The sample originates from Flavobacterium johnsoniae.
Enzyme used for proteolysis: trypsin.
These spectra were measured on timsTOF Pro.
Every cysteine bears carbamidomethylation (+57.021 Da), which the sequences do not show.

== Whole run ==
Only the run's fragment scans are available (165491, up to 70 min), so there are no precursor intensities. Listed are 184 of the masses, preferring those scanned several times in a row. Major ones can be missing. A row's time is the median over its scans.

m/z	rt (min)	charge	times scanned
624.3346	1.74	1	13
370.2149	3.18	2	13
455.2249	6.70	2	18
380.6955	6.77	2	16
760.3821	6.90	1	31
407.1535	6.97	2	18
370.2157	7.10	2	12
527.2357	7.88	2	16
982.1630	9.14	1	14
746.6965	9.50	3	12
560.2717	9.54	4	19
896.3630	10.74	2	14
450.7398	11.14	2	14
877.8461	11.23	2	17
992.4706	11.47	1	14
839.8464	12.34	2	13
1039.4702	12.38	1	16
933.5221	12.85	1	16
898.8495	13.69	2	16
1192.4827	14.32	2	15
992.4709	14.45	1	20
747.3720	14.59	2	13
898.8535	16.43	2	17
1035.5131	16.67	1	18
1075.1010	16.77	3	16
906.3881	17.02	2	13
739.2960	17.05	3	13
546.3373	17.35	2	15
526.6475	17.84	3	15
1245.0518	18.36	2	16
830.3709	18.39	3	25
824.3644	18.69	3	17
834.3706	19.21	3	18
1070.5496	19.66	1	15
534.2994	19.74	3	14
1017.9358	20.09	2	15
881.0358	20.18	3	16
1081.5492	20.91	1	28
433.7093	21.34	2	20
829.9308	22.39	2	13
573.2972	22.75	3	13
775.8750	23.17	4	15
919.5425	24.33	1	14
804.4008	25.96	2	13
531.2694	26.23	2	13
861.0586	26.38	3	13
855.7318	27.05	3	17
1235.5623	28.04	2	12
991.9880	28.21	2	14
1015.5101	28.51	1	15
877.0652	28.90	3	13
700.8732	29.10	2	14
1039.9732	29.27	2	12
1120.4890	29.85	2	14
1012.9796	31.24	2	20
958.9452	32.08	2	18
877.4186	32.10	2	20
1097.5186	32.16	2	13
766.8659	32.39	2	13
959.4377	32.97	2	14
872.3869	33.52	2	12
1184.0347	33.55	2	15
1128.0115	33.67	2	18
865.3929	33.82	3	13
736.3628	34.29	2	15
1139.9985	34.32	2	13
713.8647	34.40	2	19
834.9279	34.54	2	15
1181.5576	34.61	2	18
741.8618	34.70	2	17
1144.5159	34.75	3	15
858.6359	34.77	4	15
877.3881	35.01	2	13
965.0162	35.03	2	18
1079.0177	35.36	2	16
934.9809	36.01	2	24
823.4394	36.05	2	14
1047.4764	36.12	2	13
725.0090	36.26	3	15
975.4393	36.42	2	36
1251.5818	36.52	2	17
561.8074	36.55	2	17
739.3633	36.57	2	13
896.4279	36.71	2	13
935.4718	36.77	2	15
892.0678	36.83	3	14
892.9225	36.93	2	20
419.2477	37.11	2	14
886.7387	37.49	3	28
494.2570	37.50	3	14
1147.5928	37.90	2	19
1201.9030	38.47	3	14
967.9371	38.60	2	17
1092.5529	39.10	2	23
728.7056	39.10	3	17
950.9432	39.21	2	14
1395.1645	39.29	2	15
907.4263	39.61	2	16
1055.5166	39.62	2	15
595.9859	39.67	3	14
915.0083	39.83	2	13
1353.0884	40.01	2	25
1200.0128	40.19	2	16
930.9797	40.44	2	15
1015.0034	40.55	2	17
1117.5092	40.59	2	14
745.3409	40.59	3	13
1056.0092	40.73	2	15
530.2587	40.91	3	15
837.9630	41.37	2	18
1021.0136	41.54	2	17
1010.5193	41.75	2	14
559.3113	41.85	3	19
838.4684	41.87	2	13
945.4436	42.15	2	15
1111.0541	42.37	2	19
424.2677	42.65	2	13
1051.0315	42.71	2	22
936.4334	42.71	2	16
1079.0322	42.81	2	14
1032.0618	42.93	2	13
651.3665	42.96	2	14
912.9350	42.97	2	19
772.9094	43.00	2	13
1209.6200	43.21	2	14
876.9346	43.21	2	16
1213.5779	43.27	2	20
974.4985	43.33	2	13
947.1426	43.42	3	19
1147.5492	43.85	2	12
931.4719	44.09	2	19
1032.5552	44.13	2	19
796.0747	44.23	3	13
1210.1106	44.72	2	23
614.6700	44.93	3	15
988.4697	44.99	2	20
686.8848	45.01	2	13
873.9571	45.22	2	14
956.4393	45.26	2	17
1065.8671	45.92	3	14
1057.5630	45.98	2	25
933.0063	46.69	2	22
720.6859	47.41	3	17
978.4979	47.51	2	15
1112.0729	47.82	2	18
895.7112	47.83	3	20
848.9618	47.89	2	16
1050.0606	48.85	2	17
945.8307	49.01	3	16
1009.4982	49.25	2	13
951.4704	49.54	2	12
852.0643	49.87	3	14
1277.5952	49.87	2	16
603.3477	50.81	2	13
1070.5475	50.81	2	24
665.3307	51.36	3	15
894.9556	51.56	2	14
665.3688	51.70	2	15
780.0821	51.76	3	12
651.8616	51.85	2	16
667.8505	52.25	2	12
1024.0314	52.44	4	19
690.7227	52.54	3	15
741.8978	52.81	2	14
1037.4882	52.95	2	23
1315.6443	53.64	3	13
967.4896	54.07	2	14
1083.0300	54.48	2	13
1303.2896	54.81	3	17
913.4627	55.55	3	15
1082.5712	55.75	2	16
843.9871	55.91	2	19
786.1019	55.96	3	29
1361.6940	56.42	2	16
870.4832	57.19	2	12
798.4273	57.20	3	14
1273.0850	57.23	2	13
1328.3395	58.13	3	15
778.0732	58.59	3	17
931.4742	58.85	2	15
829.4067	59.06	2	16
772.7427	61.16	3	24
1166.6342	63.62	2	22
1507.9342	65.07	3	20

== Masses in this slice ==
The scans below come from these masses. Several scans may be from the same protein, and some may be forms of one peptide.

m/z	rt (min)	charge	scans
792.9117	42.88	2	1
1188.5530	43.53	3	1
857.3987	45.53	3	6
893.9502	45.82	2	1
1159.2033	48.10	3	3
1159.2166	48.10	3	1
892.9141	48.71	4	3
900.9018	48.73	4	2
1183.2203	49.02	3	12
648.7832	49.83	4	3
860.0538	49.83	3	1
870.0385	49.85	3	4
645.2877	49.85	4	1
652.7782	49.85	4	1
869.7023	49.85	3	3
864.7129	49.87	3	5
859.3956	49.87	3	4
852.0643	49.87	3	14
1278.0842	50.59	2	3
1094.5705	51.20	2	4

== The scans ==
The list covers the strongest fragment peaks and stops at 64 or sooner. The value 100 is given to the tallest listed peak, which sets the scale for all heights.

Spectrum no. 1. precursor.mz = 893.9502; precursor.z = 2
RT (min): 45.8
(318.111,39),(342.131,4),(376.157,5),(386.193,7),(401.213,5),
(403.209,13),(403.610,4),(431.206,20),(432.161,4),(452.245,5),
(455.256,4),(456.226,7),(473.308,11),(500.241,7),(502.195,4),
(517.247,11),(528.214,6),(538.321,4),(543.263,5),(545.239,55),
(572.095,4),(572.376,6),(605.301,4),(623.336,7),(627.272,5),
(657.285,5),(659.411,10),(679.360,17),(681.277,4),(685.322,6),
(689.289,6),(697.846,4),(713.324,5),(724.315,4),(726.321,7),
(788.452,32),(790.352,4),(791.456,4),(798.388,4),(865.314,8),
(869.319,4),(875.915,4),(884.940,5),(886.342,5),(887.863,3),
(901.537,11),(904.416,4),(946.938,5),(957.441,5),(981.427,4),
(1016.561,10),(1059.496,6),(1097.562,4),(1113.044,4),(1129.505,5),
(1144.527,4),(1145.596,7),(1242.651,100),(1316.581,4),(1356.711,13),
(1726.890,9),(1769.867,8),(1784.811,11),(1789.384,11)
Annotated peaks: [(318.111, "b3"), (342.131, "int(PED)"), (473.308, "y4"), (517.247, "a5"), (528.214, "b5-NH3"), (545.239, "b5"), (572.376, "y5"), (659.411, "y6"), (788.452, "y7"), (884.940, "precursor-H2O(2+)"), (901.537, "y8"), (981.427, "b9-H2O"), (1016.561, "y9"), (1145.596, "y10"), (1242.651, "y11"), (1356.711, "y12")]
ID: AMDINPEDIESVNVLK 99%
Source protein: SusC-like TonB-dependent receptor (Fjoh_0403, A5FMY7)

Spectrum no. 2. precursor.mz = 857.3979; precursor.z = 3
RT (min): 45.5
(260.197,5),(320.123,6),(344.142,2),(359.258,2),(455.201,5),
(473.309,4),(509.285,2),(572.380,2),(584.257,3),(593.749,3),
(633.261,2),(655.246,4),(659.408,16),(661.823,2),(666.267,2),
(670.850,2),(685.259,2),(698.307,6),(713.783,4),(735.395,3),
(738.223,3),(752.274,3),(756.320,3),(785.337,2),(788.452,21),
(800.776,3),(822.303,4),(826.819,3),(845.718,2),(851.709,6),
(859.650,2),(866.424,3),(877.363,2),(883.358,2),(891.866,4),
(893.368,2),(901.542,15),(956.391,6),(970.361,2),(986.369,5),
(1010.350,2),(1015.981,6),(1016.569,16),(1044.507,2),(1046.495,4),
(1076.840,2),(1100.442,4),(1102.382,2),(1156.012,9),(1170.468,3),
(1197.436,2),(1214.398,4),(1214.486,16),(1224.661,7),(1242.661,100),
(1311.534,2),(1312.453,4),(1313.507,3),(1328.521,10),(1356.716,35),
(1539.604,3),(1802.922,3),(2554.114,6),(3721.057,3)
Against scan 1, the neutral mass is about 783.29 Da heavier. Recurring here: scan 1's y4, y5, y6, y7, y8, y9, y11 and y12. Moved by the same mass: scan 1's b5 to 1328.521 (b12 here).
Annotated peaks: [(260.197, "y2"), (320.123, "b3"), (473.309, "y4"), (572.380, "y5"), (584.257, "int(PEDIE)"), (659.408, "y6"), (735.395, "y13(2+)"), (788.452, "y7"), (822.303, "b8-NH3"), (851.709, "precursor-NH3(3+)"), (866.424, "y15(2+)"), (901.542, "y8"), (986.369, "b9"), (1015.981, "y18(2+)"), (1016.569, "y9"), (1044.507, "y19(2+)"), (1197.436, "b11-NH3"), (1214.486, "b11"), (1224.661, "y11-H2O"), (1242.661, "y11"), (1328.521, "b12"), (1356.716, "y12")]
ID: GFDYGNNAM[Oxidation]DINPEDIESVNVLK 99%
Source protein: SusC-like TonB-dependent receptor (Fjoh_0403, A5FMY7)

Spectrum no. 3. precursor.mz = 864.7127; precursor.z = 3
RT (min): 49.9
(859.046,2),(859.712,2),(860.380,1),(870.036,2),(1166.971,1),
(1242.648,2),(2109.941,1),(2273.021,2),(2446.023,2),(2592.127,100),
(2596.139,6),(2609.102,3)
Annotated peaks: [(859.046, "precursor-NH3(3+)"), (1242.648, "y11"), (2109.941, "y19"), (2273.021, "y20"), (2446.023, "b22"), (2592.127, "precursor")]
ID: GFDYGNNAMDINPEDIESVNVLK, carrying a calcium ion in place of two protons (+37.947 Da) at an undetermined site 40%
Source protein: SusC-like TonB-dependent receptor (Fjoh_0403, A5FMY7), if the peptide is right

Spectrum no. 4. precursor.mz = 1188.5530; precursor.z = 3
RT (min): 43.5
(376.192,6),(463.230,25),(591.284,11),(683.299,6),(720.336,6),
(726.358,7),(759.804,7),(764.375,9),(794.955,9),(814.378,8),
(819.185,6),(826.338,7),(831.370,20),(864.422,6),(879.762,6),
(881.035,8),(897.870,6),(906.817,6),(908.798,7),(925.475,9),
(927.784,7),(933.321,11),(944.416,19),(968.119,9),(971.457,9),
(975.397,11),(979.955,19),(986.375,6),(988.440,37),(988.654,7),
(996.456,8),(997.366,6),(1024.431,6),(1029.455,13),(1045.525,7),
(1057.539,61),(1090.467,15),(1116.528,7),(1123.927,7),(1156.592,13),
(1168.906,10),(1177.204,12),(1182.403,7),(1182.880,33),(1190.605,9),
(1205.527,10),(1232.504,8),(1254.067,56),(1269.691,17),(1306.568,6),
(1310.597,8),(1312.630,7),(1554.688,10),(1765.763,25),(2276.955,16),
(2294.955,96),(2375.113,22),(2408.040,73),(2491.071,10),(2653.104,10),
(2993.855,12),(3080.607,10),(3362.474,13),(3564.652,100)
Annotated peaks: [(376.192, "y4"), (463.230, "y5"), (591.284, "y6"), (683.299, "b7-NH3"), (826.338, "y17(2+)"), (831.370, "b8"), (864.422, "y9"), (988.440, "y20(2+)"), (1057.539, "b10"), (1090.467, "y22(2+)"), (1156.592, "b11"), (1182.880, "precursor-NH3(3+)"), (1254.067, "y25(2+)"), (1269.691, "b12"), (1310.597, "y26(2+)"), (1765.763, "y18"), (2276.955, "y23-H2O"), (2294.955, "y23"), (2408.040, "y24"), (3362.474, "y33-NH3")]
ID: AIGQSNEMLIVIDGM[Oxidation]PINNGNNTN[Deamidated]DGTTAQSSGGR 35%; else AIGQSNEMLIVIDGM[Oxidation]PINNGNN[Deamidated]TNDGTTAQSSGGR 35%; else AIGQSNEMLIVIDGM[Oxidation]PINN[Deamidated]GNNTNDGTTAQSSGGR 15%
These differ only in where the modification sits.
Source protein: SusC-like TonB-dependent receptor (Fjoh_0403, A5FMY7)

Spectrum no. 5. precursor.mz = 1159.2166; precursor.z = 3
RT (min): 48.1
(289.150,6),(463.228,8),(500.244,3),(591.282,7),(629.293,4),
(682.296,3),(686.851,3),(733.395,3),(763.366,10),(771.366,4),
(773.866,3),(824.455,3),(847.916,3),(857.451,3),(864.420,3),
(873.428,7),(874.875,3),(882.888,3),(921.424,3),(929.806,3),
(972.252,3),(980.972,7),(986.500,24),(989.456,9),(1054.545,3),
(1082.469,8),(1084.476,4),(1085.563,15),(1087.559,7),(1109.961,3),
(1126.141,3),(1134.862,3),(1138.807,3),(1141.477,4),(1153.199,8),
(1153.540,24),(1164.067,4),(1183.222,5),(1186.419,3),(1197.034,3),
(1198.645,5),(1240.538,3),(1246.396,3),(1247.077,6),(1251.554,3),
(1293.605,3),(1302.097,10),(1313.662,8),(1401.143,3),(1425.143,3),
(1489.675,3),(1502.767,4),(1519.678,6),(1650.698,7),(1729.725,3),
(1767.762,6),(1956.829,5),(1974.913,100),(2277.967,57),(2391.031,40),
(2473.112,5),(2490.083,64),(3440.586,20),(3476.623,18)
Annotated peaks: [(463.228, "y5"), (500.244, "b5"), (591.282, "y6"), (629.293, "b6"), (763.366, "y8"), (864.420, "y9"), (873.428, "b8"), (882.888, "y18(2+)"), (921.424, "y10"), (986.500, "b9"), (1085.563, "b10"), (1153.199, "precursor-H2O(3+)"), (1153.540, "precursor-NH3(3+)"), (1198.645, "b11"), (1251.554, "y13"), (1293.605, "y26-NH3(2+)"), (1302.097, "y26(2+)"), (1313.662, "b12"), (1650.698, "y17"), (1974.913, "y20"), (2277.967, "y23"), (2391.031, "y24"), (2473.112, "y25-NH3"), (2490.083, "y25")]
ID: IGQSNEMLIVIDGMPINNGNNTNDGTTAQSSGGR 90%
Source protein: SusC-like TonB-dependent receptor (Fjoh_0403, A5FMY7)

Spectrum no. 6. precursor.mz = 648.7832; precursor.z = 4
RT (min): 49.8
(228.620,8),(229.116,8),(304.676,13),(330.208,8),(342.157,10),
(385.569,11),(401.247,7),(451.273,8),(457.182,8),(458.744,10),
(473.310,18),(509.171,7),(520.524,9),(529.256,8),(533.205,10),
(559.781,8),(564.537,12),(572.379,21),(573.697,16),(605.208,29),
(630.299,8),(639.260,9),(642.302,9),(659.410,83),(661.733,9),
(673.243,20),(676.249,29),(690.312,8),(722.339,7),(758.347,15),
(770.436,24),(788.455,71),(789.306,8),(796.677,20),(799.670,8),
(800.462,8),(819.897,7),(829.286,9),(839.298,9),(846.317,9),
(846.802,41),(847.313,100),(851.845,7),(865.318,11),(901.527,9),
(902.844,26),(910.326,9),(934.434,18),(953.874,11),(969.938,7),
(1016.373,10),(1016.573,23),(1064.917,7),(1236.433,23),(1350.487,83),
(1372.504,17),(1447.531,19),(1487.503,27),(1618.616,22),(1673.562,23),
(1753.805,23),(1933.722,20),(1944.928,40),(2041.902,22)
Relative to scan 2, this peptide measures about 21.93 Da heavier. Shared peaks include scan 2's y4, y5, y6, y7 and y9. Shifted by that mass: that scan's b11 to 1236.433.
Annotated peaks: [(330.208, "y6(2+)"), (451.273, "y8(2+)"), (473.310, "y4"), (572.379, "y5"), (659.410, "y6"), (770.436, "y7-H2O"), (788.455, "y7"), (969.938, "y17(2+)"), (1016.573, "y9"), (1236.433, "b11"), (1350.487, "b12"), (1447.531, "b13"), (1753.805, "y15"), (1933.722, "b17")]
ID: GFDYGNNAMDINPEDIESVNVLK with a calcium ion in place of two protons (+37.947 Da) (unlocalised) 90%
Source protein: SusC-like TonB-dependent receptor (Fjoh_0403, A5FMY7)

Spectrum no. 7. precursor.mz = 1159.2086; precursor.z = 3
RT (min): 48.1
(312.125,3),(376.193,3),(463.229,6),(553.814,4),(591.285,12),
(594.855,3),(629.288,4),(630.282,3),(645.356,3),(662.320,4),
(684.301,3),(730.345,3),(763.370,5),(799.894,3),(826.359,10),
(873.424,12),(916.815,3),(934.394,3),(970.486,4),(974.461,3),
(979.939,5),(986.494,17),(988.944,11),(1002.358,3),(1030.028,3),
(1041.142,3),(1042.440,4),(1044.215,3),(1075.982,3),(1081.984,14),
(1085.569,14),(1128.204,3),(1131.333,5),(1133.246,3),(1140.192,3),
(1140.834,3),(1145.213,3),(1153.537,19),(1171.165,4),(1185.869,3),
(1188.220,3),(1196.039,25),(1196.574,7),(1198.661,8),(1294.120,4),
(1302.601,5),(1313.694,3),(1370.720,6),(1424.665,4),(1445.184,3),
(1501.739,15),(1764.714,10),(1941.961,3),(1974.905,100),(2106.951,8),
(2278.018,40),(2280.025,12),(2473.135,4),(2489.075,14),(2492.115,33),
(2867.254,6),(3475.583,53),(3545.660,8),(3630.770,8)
The same precursor as scan 5 and at about the same time. Recurring here: that scan's b8, b9, b10, b11, y5, y6, y8 and y20.
Annotated peaks: [(376.193, "y4"), (463.229, "y5"), (591.285, "y6"), (629.288, "b6"), (662.320, "y7"), (763.370, "y8"), (873.424, "b8"), (986.494, "b9"), (1081.984, "y22(2+)"), (1085.569, "b10"), (1153.537, "precursor-NH3(3+)"), (1196.039, "y24(2+)"), (1198.661, "b11"), (1313.694, "b12"), (1370.720, "b13"), (1501.739, "b14"), (1764.714, "y18"), (1974.905, "y20"), (2278.018, "y23"), (2473.135, "y25-NH3")]
ID: IGQSNEMLIVIDGMPINNGNNTNDGTTAQSSGGR 90%
Source protein: SusC-like TonB-dependent receptor (Fjoh_0403, A5FMY7)

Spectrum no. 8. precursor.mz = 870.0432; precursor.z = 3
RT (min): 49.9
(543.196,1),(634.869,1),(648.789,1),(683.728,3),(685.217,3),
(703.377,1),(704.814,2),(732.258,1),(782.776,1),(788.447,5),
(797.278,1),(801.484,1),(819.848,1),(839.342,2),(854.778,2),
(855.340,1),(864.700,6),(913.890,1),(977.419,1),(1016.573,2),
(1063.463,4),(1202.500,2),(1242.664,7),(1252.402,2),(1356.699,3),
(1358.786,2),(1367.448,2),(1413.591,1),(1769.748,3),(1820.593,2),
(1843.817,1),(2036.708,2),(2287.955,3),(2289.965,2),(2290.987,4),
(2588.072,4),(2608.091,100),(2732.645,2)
Annotated peaks: [(788.447, "y7"), (839.342, "b8"), (1016.573, "y9"), (1063.463, "y19(2+)"), (1202.500, "y21(2+)"), (1242.664, "y11"), (1252.402, "b11"), (1356.699, "y12")]
ID: GFDYGNNAM[Oxidation]DINPEDIESVNVLK, carrying a calcium ion in place of two protons (+37.947 Da) at an undetermined site 40%
Source protein: SusC-like TonB-dependent receptor (Fjoh_0403, A5FMY7), if the peptide is right

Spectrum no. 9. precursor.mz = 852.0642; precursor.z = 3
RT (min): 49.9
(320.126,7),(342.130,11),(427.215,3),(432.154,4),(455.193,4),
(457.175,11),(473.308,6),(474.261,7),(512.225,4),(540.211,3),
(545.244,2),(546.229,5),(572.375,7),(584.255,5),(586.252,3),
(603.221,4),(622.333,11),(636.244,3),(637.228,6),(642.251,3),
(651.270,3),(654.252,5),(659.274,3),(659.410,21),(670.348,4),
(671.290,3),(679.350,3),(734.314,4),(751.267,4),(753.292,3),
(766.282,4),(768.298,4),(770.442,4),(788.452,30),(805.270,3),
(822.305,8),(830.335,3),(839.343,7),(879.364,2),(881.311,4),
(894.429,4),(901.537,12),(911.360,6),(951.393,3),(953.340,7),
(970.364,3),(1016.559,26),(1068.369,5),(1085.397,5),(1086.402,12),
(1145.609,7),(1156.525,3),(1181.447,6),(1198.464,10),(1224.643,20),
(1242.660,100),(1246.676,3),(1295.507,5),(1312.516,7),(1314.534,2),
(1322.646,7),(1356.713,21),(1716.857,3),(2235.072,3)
Relative to scan 2, the neutral mass is about 16.00 Da lighter. The peaks in common include that scan's y4, y5, y6, y7, y8, y9, y11 and y12. Shifted by that mass: scan 2's b9 to 970.364, b11 to 1198.464, b12 to 1312.516.
Annotated peaks: [(320.126, "b3"), (342.130, "int(PED)"), (432.154, "int(NAMD)"), (473.308, "y4"), (540.211, "b5"), (572.375, "y5"), (584.255, "int(PEDIE)"), (636.244, "b6-H2O"), (637.228, "b6-NH3"), (654.252, "b6"), (659.410, "y6"), (670.348, "y12-NH3(2+)"), (671.290, "int(PEDIES)"), (751.267, "b7-NH3"), (768.298, "b7"), (770.442, "y7-H2O"), (788.452, "y7"), (822.305, "b8-NH3"), (839.343, "b8"), (901.537, "y8"), (953.340, "b9-NH3"), (970.364, "b9"), (1016.559, "y9"), (1068.369, "b10-NH3"), (1085.397, "b10"), (1145.609, "y10"), (1181.447, "b11-NH3"), (1198.464, "b11"), (1224.643, "y11-H2O"), (1242.660, "y11"), (1295.507, "b12-NH3"), (1312.516, "b12"), (1356.713, "y12"), (2235.072, "y20")]
ID: GFDYGNNAMDINPEDIESVNVLK 99%
Source protein: SusC-like TonB-dependent receptor (Fjoh_0403, A5FMY7)

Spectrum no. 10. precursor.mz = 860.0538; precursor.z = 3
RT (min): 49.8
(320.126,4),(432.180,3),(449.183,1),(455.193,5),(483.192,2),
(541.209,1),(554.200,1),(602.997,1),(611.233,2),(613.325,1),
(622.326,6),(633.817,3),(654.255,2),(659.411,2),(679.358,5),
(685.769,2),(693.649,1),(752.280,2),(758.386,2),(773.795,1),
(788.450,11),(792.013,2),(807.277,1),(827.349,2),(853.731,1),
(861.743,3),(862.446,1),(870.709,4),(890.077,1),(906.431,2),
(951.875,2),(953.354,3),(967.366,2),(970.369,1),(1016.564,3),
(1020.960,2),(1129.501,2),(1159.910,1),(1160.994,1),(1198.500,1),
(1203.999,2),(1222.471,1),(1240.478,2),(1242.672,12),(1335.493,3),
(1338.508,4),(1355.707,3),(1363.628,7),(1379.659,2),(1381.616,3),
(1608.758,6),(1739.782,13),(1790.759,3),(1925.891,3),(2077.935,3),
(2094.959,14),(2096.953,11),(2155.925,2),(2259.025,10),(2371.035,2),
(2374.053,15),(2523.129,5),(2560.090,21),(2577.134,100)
Against scan 9, this peptide measures about 23.97 Da heavier. Recurring here: scan 9's b3, b6, b9, y6, y7 and y9. Moved by the same mass: scan 9's y20 to 2259.025.
Annotated peaks: [(320.126, "b3"), (449.183, "int(YGNN)"), (455.193, "a4"), (483.192, "b4"), (633.817, "y11(2+)"), (654.255, "b6"), (659.411, "y6"), (788.450, "y7"), (953.354, "b9-NH3"), (970.369, "b9"), (1016.564, "y9"), (1198.500, "b11"), (1363.628, "y12-NH3"), (1608.758, "y14"), (1739.782, "y15"), (2077.935, "y19-H2O"), (2259.025, "y20"), (2374.053, "y21")]
ID: GFDYGNNAMDINPEDIESVNVLK, carrying an aluminium ion in place of three protons (+23.958 Da) at an undetermined site 90%
Source protein: SusC-like TonB-dependent receptor (Fjoh_0403, A5FMY7)

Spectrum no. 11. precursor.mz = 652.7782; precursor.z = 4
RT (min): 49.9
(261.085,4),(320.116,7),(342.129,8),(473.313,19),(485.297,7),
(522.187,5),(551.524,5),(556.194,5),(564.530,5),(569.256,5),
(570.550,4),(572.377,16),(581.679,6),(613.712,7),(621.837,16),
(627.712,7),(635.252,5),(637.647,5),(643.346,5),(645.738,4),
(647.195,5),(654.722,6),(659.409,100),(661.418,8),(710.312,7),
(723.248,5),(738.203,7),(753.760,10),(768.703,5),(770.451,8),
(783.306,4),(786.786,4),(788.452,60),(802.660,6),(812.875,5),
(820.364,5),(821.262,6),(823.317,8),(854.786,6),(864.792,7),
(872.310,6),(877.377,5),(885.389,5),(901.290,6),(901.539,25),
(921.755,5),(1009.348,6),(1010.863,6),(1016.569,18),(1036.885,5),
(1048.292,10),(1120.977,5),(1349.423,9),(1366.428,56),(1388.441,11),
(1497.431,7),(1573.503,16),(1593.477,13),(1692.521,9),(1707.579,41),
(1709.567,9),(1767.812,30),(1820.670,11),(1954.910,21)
Annotated peaks: [(342.129, "int(PED)"), (473.313, "y4"), (572.377, "y5"), (621.837, "y11(2+)"), (659.409, "y6"), (770.451, "y7-H2O"), (788.452, "y7"), (885.389, "y15(2+)"), (901.539, "y8"), (1016.569, "y9"), (1349.423, "b12-NH3"), (1707.579, "b15"), (1820.670, "b16"), (1954.910, "y17")]
ID: GFDYGNNAM[Oxidation]DINPEDIESVNVLK and a calcium ion in place of two protons (+37.947 Da), position not fixed by the fragments 40%
Source protein: SusC-like TonB-dependent receptor (Fjoh_0403, A5FMY7), if the peptide is right

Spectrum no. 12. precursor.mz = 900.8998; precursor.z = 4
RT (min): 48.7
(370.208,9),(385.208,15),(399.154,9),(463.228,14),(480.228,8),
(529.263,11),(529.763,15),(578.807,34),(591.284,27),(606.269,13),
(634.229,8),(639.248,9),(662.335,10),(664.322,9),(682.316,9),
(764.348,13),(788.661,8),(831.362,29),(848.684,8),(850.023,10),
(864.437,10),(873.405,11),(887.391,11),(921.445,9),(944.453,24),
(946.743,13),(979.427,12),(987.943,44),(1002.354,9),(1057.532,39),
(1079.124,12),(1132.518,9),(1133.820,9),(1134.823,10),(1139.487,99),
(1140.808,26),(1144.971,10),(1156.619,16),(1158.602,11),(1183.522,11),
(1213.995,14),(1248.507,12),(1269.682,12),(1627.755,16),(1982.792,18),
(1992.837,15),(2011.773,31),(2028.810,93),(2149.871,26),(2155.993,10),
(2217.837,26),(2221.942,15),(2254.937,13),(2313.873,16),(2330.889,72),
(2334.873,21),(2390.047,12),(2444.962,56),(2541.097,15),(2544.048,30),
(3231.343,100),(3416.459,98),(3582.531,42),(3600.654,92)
Annotated peaks: [(370.208, "b4"), (463.228, "y5"), (591.284, "y6"), (682.316, "b7-H2O"), (831.362, "b8"), (921.445, "y10"), (944.453, "b9"), (979.427, "y20-NH3(2+)"), (987.943, "y20(2+)"), (1057.532, "b10"), (1132.518, "y12-H2O"), (1156.619, "b11"), (1213.995, "y24-H2O(2+)"), (1269.682, "b12"), (2313.873, "y23-H2O"), (2444.962, "y24"), (2544.048, "y25"), (3231.343, "y31"), (3416.459, "y33")]
ID: AIGQSNEMLIVIDGM[Oxidation]PINNGNNTNDGTTAQSSGGR and a calcium ion in place of two protons (+37.947 Da), position not fixed by the fragments 40%
Source protein: SusC-like TonB-dependent receptor (Fjoh_0403, A5FMY7), if the peptide is right

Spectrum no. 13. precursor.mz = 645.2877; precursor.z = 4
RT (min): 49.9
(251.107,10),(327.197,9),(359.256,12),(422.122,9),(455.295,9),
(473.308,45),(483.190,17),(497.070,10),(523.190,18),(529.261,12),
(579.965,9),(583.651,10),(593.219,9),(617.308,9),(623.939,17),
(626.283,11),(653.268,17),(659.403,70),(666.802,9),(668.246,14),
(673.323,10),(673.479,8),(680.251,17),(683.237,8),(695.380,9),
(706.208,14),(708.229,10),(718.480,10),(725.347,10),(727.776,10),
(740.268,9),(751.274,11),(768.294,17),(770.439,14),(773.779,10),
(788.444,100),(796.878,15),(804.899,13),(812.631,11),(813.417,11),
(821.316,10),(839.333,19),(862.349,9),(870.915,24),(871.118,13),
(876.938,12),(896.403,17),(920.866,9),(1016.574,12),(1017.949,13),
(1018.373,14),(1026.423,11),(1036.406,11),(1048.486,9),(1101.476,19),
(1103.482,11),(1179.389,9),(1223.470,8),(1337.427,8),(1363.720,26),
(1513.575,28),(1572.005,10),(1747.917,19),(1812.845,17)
Annotated peaks: [(455.295, "y4-H2O"), (473.308, "y4"), (483.190, "b4"), (659.403, "y6"), (751.274, "b7-NH3"), (768.294, "b7"), (770.439, "y7-H2O"), (788.444, "y7"), (804.899, "y14(2+)"), (821.316, "b8-H2O"), (839.333, "b8"), (1016.574, "y9"), (1048.486, "y19(2+)")]
ID: GFDYGNNAMDINPEDIESVNVLK, carrying an aluminium ion in place of three protons (+23.958 Da) at an undetermined site 40%
Source protein: SusC-like TonB-dependent receptor (Fjoh_0403, A5FMY7), if the peptide is right

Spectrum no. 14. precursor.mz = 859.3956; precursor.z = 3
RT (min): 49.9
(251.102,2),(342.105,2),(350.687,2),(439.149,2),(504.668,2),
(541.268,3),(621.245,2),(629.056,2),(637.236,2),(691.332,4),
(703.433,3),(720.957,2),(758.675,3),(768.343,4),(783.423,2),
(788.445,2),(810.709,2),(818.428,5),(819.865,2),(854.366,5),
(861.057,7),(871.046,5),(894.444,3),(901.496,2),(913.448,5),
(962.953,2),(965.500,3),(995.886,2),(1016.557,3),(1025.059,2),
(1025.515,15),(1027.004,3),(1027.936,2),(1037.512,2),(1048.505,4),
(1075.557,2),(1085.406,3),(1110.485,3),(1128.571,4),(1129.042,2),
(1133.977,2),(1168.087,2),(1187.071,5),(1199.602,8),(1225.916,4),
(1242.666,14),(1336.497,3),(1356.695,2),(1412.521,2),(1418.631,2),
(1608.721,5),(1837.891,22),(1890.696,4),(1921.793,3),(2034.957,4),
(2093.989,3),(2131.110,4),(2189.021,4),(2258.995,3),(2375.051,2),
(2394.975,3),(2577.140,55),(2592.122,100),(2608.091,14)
Annotated peaks: [(637.236, "b6-NH3"), (788.445, "y7"), (1016.557, "y9"), (1128.571, "y10-NH3"), (1129.042, "y20(2+)"), (1242.666, "y11"), (1356.695, "y12"), (2093.989, "y19")]
ID: GFDYGNNAMDINPEDIESVNVLK plus a sodium ion in place of a proton (+21.982 Da), site not determined 40%
Source protein: SusC-like TonB-dependent receptor (Fjoh_0403, A5FMY7), if the peptide is right

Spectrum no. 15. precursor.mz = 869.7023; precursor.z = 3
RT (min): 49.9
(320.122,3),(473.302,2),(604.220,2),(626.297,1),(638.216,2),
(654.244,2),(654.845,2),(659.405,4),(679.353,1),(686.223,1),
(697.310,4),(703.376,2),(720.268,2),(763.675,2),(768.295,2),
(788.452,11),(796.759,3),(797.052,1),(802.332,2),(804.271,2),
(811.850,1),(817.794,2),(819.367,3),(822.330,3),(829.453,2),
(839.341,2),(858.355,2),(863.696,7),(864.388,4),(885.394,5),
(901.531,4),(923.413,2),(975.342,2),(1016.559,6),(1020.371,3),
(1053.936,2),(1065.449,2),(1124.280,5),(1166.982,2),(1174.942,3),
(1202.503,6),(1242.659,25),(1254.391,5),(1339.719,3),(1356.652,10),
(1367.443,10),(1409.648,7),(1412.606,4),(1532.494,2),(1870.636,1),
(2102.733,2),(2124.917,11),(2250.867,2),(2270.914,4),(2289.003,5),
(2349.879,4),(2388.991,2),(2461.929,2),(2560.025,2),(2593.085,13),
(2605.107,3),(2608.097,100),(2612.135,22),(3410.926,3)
Against scan 9, this peptide measures about 52.91 Da heavier. Recurring here: that scan's b6, b7, b8, y4, y6, y7, y8 and y9.
Annotated peaks: [(320.122, "b3"), (473.302, "y4"), (654.244, "b6"), (659.405, "y6"), (768.295, "b7"), (788.452, "y7"), (819.367, "y14(2+)"), (839.341, "b8"), (863.696, "precursor-H2O(3+)"), (901.531, "y8"), (1016.559, "y9"), (1053.936, "y19-H2O(2+)"), (2124.917, "y19"), (2270.914, "y20-NH3")]
ID: GFDYGNNAMDINPEDIESVNVLK plus an iron(III) ion in place of three protons (+52.911 Da), site not determined 90%
Source protein: SusC-like TonB-dependent receptor (Fjoh_0403, A5FMY7)

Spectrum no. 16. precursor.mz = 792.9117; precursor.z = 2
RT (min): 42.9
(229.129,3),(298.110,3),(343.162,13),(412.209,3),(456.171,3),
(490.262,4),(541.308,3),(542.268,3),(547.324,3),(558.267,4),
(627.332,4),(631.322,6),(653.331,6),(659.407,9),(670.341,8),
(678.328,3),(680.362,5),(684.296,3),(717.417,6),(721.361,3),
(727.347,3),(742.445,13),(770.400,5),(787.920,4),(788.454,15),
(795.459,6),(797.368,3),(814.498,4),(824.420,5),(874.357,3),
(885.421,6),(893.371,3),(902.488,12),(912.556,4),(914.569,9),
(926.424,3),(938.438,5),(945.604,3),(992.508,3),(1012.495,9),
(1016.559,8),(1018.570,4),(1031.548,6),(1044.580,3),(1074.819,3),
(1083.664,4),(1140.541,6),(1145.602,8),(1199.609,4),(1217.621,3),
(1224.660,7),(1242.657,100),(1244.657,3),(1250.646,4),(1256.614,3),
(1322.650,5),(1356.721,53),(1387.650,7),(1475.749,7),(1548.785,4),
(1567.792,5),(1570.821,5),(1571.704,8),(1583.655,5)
Relative to scan 1, this peptide measures about 202.08 Da lighter. The peaks in common include that scan's y6, y7, y9, y10, y11 and y12. Shifted by that mass: that scan's b5 to 343.162 (b3 here).
Annotated peaks: [(343.162, "b3"), (456.171, "int(NPED)"), (659.407, "y6"), (670.341, "y12-NH3(2+)"), (684.296, "b6"), (788.454, "y7"), (797.368, "b7"), (926.424, "b8"), (1016.559, "y9"), (1145.602, "y10"), (1224.660, "y11-H2O"), (1242.657, "y11"), (1356.721, "y12")]
ID: DINPEDIESVNVLK 99%
Source protein: SusC-like TonB-dependent receptor (Fjoh_0403, A5FMY7)

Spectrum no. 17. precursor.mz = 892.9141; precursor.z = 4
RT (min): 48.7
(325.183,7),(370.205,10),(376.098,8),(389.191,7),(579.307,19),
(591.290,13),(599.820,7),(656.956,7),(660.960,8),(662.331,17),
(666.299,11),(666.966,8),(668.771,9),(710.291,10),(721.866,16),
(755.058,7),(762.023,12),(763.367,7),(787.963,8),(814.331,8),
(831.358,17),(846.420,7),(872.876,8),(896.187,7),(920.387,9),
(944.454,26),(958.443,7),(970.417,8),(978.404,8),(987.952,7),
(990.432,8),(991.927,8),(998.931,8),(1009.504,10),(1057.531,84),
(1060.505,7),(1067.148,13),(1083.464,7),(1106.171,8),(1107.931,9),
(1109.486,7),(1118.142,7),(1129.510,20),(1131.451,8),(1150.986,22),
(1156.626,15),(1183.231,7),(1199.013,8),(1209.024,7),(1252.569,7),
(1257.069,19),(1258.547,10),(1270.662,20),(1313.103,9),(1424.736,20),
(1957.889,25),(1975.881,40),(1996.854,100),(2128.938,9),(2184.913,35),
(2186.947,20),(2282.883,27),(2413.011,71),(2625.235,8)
Annotated peaks: [(370.205, "b4"), (591.290, "y6"), (662.331, "y7"), (763.367, "y8"), (814.331, "b8-NH3"), (831.358, "b8"), (846.420, "y9-H2O"), (944.454, "b9"), (990.432, "y20-NH3(2+)"), (998.931, "y20(2+)"), (1057.531, "b10"), (1156.626, "b11"), (1313.103, "y26(2+)"), (1424.736, "b14-NH3"), (1996.854, "y20"), (2184.913, "y22"), (2413.011, "y24"), (2625.235, "y26")]
ID: AIGQSNEMLIVIDGMPINNGNNTNDGTTAQSSGGR + a sodium ion in place of a proton (+21.982 Da) (site open) 40%
Source protein: SusC-like TonB-dependent receptor (Fjoh_0403, A5FMY7), if the peptide is right

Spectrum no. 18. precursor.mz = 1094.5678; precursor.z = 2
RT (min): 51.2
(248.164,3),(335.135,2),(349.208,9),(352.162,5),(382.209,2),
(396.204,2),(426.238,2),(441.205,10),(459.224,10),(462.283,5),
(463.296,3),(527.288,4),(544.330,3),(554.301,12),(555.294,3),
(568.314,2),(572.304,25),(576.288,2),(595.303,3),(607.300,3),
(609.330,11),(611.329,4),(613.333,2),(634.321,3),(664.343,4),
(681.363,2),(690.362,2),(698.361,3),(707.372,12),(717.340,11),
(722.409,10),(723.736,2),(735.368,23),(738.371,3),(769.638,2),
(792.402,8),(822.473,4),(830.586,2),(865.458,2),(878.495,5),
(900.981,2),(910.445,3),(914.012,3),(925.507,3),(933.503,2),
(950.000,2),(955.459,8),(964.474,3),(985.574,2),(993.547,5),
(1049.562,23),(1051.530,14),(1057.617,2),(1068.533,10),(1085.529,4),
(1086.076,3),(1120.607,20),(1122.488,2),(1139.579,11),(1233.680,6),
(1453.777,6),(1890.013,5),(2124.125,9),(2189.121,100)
Annotated peaks: [(248.164, "y2"), (349.208, "y3"), (441.205, "b6-H2O"), (459.224, "b6"), (462.283, "y4"), (554.301, "b7-H2O"), (572.304, "b7"), (609.330, "y5"), (690.362, "y13-NH3(2+)"), (707.372, "a8"), (722.409, "y6"), (735.368, "b8"), (792.402, "b9"), (865.458, "y16(2+)"), (878.495, "y8"), (900.981, "y17(2+)"), (955.459, "b10"), (985.574, "y10-CH4SO"), (1049.562, "y10"), (1068.533, "b11"), (1086.076, "precursor-NH3(2+)"), (1120.607, "y11"), (1139.579, "b12"), (1233.680, "y12"), (1453.777, "y14")]
ID: GATASALYGYLAGNGVLM[Oxidation]ITTK 99%
Source protein: SusC-like TonB-dependent receptor (Fjoh_0403, A5FMY7)

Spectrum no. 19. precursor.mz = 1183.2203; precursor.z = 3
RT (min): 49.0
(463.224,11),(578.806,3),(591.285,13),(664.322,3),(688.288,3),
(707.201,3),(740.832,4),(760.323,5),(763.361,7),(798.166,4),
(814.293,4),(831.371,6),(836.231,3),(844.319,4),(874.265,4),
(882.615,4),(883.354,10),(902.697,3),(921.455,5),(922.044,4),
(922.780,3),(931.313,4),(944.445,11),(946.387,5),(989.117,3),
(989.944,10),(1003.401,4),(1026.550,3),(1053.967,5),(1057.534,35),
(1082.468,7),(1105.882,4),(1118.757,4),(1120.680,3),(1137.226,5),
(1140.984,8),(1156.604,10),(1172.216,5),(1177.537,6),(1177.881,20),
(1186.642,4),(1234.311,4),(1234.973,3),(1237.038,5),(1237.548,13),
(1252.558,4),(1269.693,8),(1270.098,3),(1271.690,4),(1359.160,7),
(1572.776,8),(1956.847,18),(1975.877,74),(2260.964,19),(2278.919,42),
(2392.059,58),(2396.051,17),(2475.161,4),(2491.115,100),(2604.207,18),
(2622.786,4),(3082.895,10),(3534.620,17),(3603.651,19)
Annotated peaks: [(463.224, "y5"), (591.285, "y6"), (760.323, "y16-H2O(2+)"), (763.361, "y8"), (831.371, "b8"), (883.354, "y18(2+)"), (921.455, "y10"), (944.445, "b9"), (1053.967, "y21(2+)"), (1057.534, "b10"), (1082.468, "y22(2+)"), (1156.604, "b11"), (1177.537, "precursor-NH3(3+)"), (1177.881, "precursor-NH3(3+) M+1"), (1237.038, "y25-H2O(2+)"), (1237.548, "y25-NH3(2+)"), (1252.558, "y13"), (1269.693, "b12"), (1359.160, "y27(2+)"), (1572.776, "b15"), (1975.877, "y20"), (2260.964, "y23-H2O"), (2278.919, "y23"), (2392.059, "y24"), (2491.115, "y25"), (2604.207, "y26")]
ID: AIGQSNEMLIVIDGMPINNGNNTN[Deamidated]DGTTAQSSGGR 35%; else AIGQSNEMLIVIDGMPINN[Deamidated]GNNTNDGTTAQSSGGR 35%; else AIGQSNEMLIVIDGMPINNGNN[Deamidated]TNDGTTAQSSGGR 5%; else AIGQSNEMLIVIDGMPIN[Deamidated]NGNNTNDGTTAQSSGGR 5%
These differ only in where the modification sits.
Source protein: SusC-like TonB-dependent receptor (Fjoh_0403, A5FMY7), if the peptide is right

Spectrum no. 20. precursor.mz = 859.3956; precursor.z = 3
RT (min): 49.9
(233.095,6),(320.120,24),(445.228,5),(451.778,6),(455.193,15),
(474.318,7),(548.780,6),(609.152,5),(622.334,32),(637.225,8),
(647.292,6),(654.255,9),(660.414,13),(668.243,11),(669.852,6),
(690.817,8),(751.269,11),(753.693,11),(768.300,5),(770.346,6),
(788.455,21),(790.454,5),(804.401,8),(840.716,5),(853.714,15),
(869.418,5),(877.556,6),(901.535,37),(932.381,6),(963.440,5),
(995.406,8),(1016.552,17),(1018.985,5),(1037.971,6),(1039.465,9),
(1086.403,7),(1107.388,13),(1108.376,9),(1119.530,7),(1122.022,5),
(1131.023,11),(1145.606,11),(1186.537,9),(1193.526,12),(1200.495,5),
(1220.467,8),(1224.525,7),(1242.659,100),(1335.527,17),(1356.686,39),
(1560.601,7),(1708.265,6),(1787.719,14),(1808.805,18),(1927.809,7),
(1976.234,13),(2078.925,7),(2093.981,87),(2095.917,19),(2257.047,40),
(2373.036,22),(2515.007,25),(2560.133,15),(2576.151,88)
Against scan 9, the neutral mass is about 21.99 Da heavier. Recurring here: that scan's b6, b7, y7, y8, y9, y10, y11 and y12. Shifted by that mass: that scan's b10 to 1107.388, b11 to 1220.467, y20 to 2257.047.
Annotated peaks: [(320.120, "b3"), (637.225, "b6-NH3"), (654.255, "b6"), (669.852, "y12-H2O(2+)"), (751.269, "b7-NH3"), (768.300, "b7"), (788.455, "y7"), (853.714, "precursor-NH3(3+)"), (869.418, "y15(2+)"), (901.535, "y8"), (1016.552, "y9"), (1018.985, "y18(2+)"), (1107.388, "b10"), (1145.606, "y10"), (1186.537, "y21(2+)"), (1220.467, "b11"), (1242.659, "y11"), (1356.686, "y12"), (1560.601, "b14"), (2093.981, "y19"), (2257.047, "y20"), (2576.151, "precursor")]
ID: GFDYGNNAMDINPEDIESVNVLK and a sodium ion in place of a proton (+21.982 Da), position not fixed by the fragments 90%
Source protein: SusC-like TonB-dependent receptor (Fjoh_0403, A5FMY7)

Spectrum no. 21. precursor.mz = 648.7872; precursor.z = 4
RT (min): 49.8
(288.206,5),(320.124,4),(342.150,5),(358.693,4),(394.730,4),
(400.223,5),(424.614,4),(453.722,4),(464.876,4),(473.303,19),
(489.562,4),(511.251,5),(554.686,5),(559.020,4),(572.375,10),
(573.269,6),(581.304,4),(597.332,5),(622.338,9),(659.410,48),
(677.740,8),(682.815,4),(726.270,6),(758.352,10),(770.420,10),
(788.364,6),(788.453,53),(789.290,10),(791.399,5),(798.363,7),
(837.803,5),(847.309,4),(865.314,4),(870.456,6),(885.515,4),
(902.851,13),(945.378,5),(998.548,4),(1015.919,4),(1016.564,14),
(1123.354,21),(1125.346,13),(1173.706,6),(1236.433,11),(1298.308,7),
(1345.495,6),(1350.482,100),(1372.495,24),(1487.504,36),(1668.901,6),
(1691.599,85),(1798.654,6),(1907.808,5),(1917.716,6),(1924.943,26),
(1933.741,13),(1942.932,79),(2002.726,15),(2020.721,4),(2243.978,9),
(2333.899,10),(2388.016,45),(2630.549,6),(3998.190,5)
Same precursor as scan 6 and at about the same time. Shared peaks include that scan's b11, b12, b17, y4, y5, y6, y7 and y9.
Annotated peaks: [(320.124, "b3"), (394.730, "y7(2+)"), (400.223, "int(SVNV)"), (473.303, "y4"), (572.375, "y5"), (659.410, "y6"), (788.453, "y7"), (998.548, "y9-H2O"), (1016.564, "y9"), (1123.354, "b10"), (1236.433, "b11"), (1350.482, "b12"), (1691.599, "b15"), (1933.741, "b17"), (2002.726, "b18-H2O"), (2020.721, "b18"), (2388.016, "y21")]
ID: GFDYGNNAMDINPEDIESVNVLK with a calcium ion in place of two protons (+37.947 Da); the site is not settled 90%
Source protein: SusC-like TonB-dependent receptor (Fjoh_0403, A5FMY7)

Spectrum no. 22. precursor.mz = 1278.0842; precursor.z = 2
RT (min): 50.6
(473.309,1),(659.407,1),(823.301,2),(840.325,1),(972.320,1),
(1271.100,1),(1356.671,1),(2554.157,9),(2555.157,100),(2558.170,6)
Annotated peaks: [(473.309, "y4"), (659.407, "y6"), (823.301, "b8-NH3"), (840.325, "b8"), (2555.157, "precursor")]
ID: GFDYGN[Deamidated]NAMDINPEDIESVNVLK 35%; else GFDYGNN[Deamidated]AMDINPEDIESVNVLK 15%
These differ only in where the modification sits.
Source protein: SusC-like TonB-dependent receptor (Fjoh_0403, A5FMY7), if the peptide is right

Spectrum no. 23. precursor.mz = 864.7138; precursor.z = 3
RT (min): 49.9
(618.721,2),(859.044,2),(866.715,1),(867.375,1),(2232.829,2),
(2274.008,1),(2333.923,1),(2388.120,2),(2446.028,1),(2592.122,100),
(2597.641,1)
Annotated peaks: [(859.044, "precursor-NH3(3+)"), (2446.028, "b22"), (2592.122, "precursor")]
ID: GFDYGNNAMDINPEDIESVNVLK with a calcium ion in place of two protons (+37.947 Da) (unlocalised) 25%
Source protein: SusC-like TonB-dependent receptor (Fjoh_0403, A5FMY7), if the peptide is right

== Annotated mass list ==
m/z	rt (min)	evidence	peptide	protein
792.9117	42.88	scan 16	DINPEDIESVNVLK	SusC-like TonB-dependent receptor (A5FMY7)
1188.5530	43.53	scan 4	AIGQSNEMLIVIDGM[Oxidation]PINNGNNTN[Deamidated]DGTTAQSSGGR (site uncertain)	SusC-like TonB-dependent receptor (A5FMY7)
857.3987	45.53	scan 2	GFDYGNNAM[Oxidation]DINPEDIESVNVLK	SusC-like TonB-dependent receptor (A5FMY7)
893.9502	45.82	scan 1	AMDINPEDIESVNVLK	SusC-like TonB-dependent receptor (A5FMY7)
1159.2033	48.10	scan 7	IGQSNEMLIVIDGMPINNGNNTNDGTTAQSSGGR	SusC-like TonB-dependent receptor (A5FMY7)
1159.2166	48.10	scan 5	IGQSNEMLIVIDGMPINNGNNTNDGTTAQSSGGR	SusC-like TonB-dependent receptor (A5FMY7)
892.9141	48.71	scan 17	AIGQSNEMLIVIDGMPINNGNNTNDGTTAQSSGGR with a sodium ion in place of a proton (+21.982 Da) (unlocalised) (only a guess)	SusC-like TonB-dependent receptor (A5FMY7), if the peptide is right
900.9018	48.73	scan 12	AIGQSNEMLIVIDGM[Oxidation]PINNGNNTNDGTTAQSSGGR plus a calcium ion in place of two protons (+37.947 Da), site not determined (only a guess)	SusC-like TonB-dependent receptor (A5FMY7), if the peptide is right
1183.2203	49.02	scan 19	AIGQSNEMLIVIDGMPINNGNNTN[Deamidated]DGTTAQSSGGR (only a guess)	SusC-like TonB-dependent receptor (A5FMY7), if the peptide is right
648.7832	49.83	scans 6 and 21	GFDYGNNAMDINPEDIESVNVLK with a calcium ion in place of two protons (+37.947 Da) (unlocalised)	SusC-like TonB-dependent receptor (A5FMY7)
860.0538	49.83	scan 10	GFDYGNNAMDINPEDIESVNVLK and an aluminium ion in place of three protons (+23.958 Da), position not fixed by the fragments	SusC-like TonB-dependent receptor (A5FMY7)
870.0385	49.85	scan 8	GFDYGNNAM[Oxidation]DINPEDIESVNVLK + a calcium ion in place of two protons (+37.947 Da) (site open) (only a guess)	SusC-like TonB-dependent receptor (A5FMY7), if the peptide is right
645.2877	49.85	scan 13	GFDYGNNAMDINPEDIESVNVLK with an aluminium ion in place of three protons (+23.958 Da); the site is not settled (only a guess)	SusC-like TonB-dependent receptor (A5FMY7), if the peptide is right
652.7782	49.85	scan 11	GFDYGNNAM[Oxidation]DINPEDIESVNVLK with a calcium ion in place of two protons (+37.947 Da) (unlocalised) (only a guess)	SusC-like TonB-dependent receptor (A5FMY7), if the peptide is right
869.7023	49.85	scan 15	GFDYGNNAMDINPEDIESVNVLK + an iron(III) ion in place of three protons (+52.911 Da) (site open)	SusC-like TonB-dependent receptor (A5FMY7)
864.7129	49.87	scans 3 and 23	GFDYGNNAMDINPEDIESVNVLK and a calcium ion in place of two protons (+37.947 Da), position not fixed by the fragments (only a guess)	SusC-like TonB-dependent receptor (A5FMY7), if the peptide is right
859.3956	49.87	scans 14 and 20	GFDYGNNAMDINPEDIESVNVLK plus a sodium ion in place of a proton (+21.982 Da), site not determined	SusC-like TonB-dependent receptor (A5FMY7)
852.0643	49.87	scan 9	GFDYGNNAMDINPEDIESVNVLK	SusC-like TonB-dependent receptor (A5FMY7)
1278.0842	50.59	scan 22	GFDYGN[Deamidated]NAMDINPEDIESVNVLK (only a guess)	SusC-like TonB-dependent receptor (A5FMY7), if the peptide is right
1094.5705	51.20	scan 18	GATASALYGYLAGNGVLM[Oxidation]ITTK	SusC-like TonB-dependent receptor (A5FMY7)

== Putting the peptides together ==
- Scans 1, 2, 4, 5, 6, 7, 9, 10, 15, 16, 18, 20 and 21: 6 peptides of SusC-like TonB-dependent receptor (Fjoh_0403, A5FMY7). These scans cover residues 172-251 of its 1083 residues. Scans 3, 8, 11, 12, 13, 14, 17, 19, 22 and 23 may belong here too.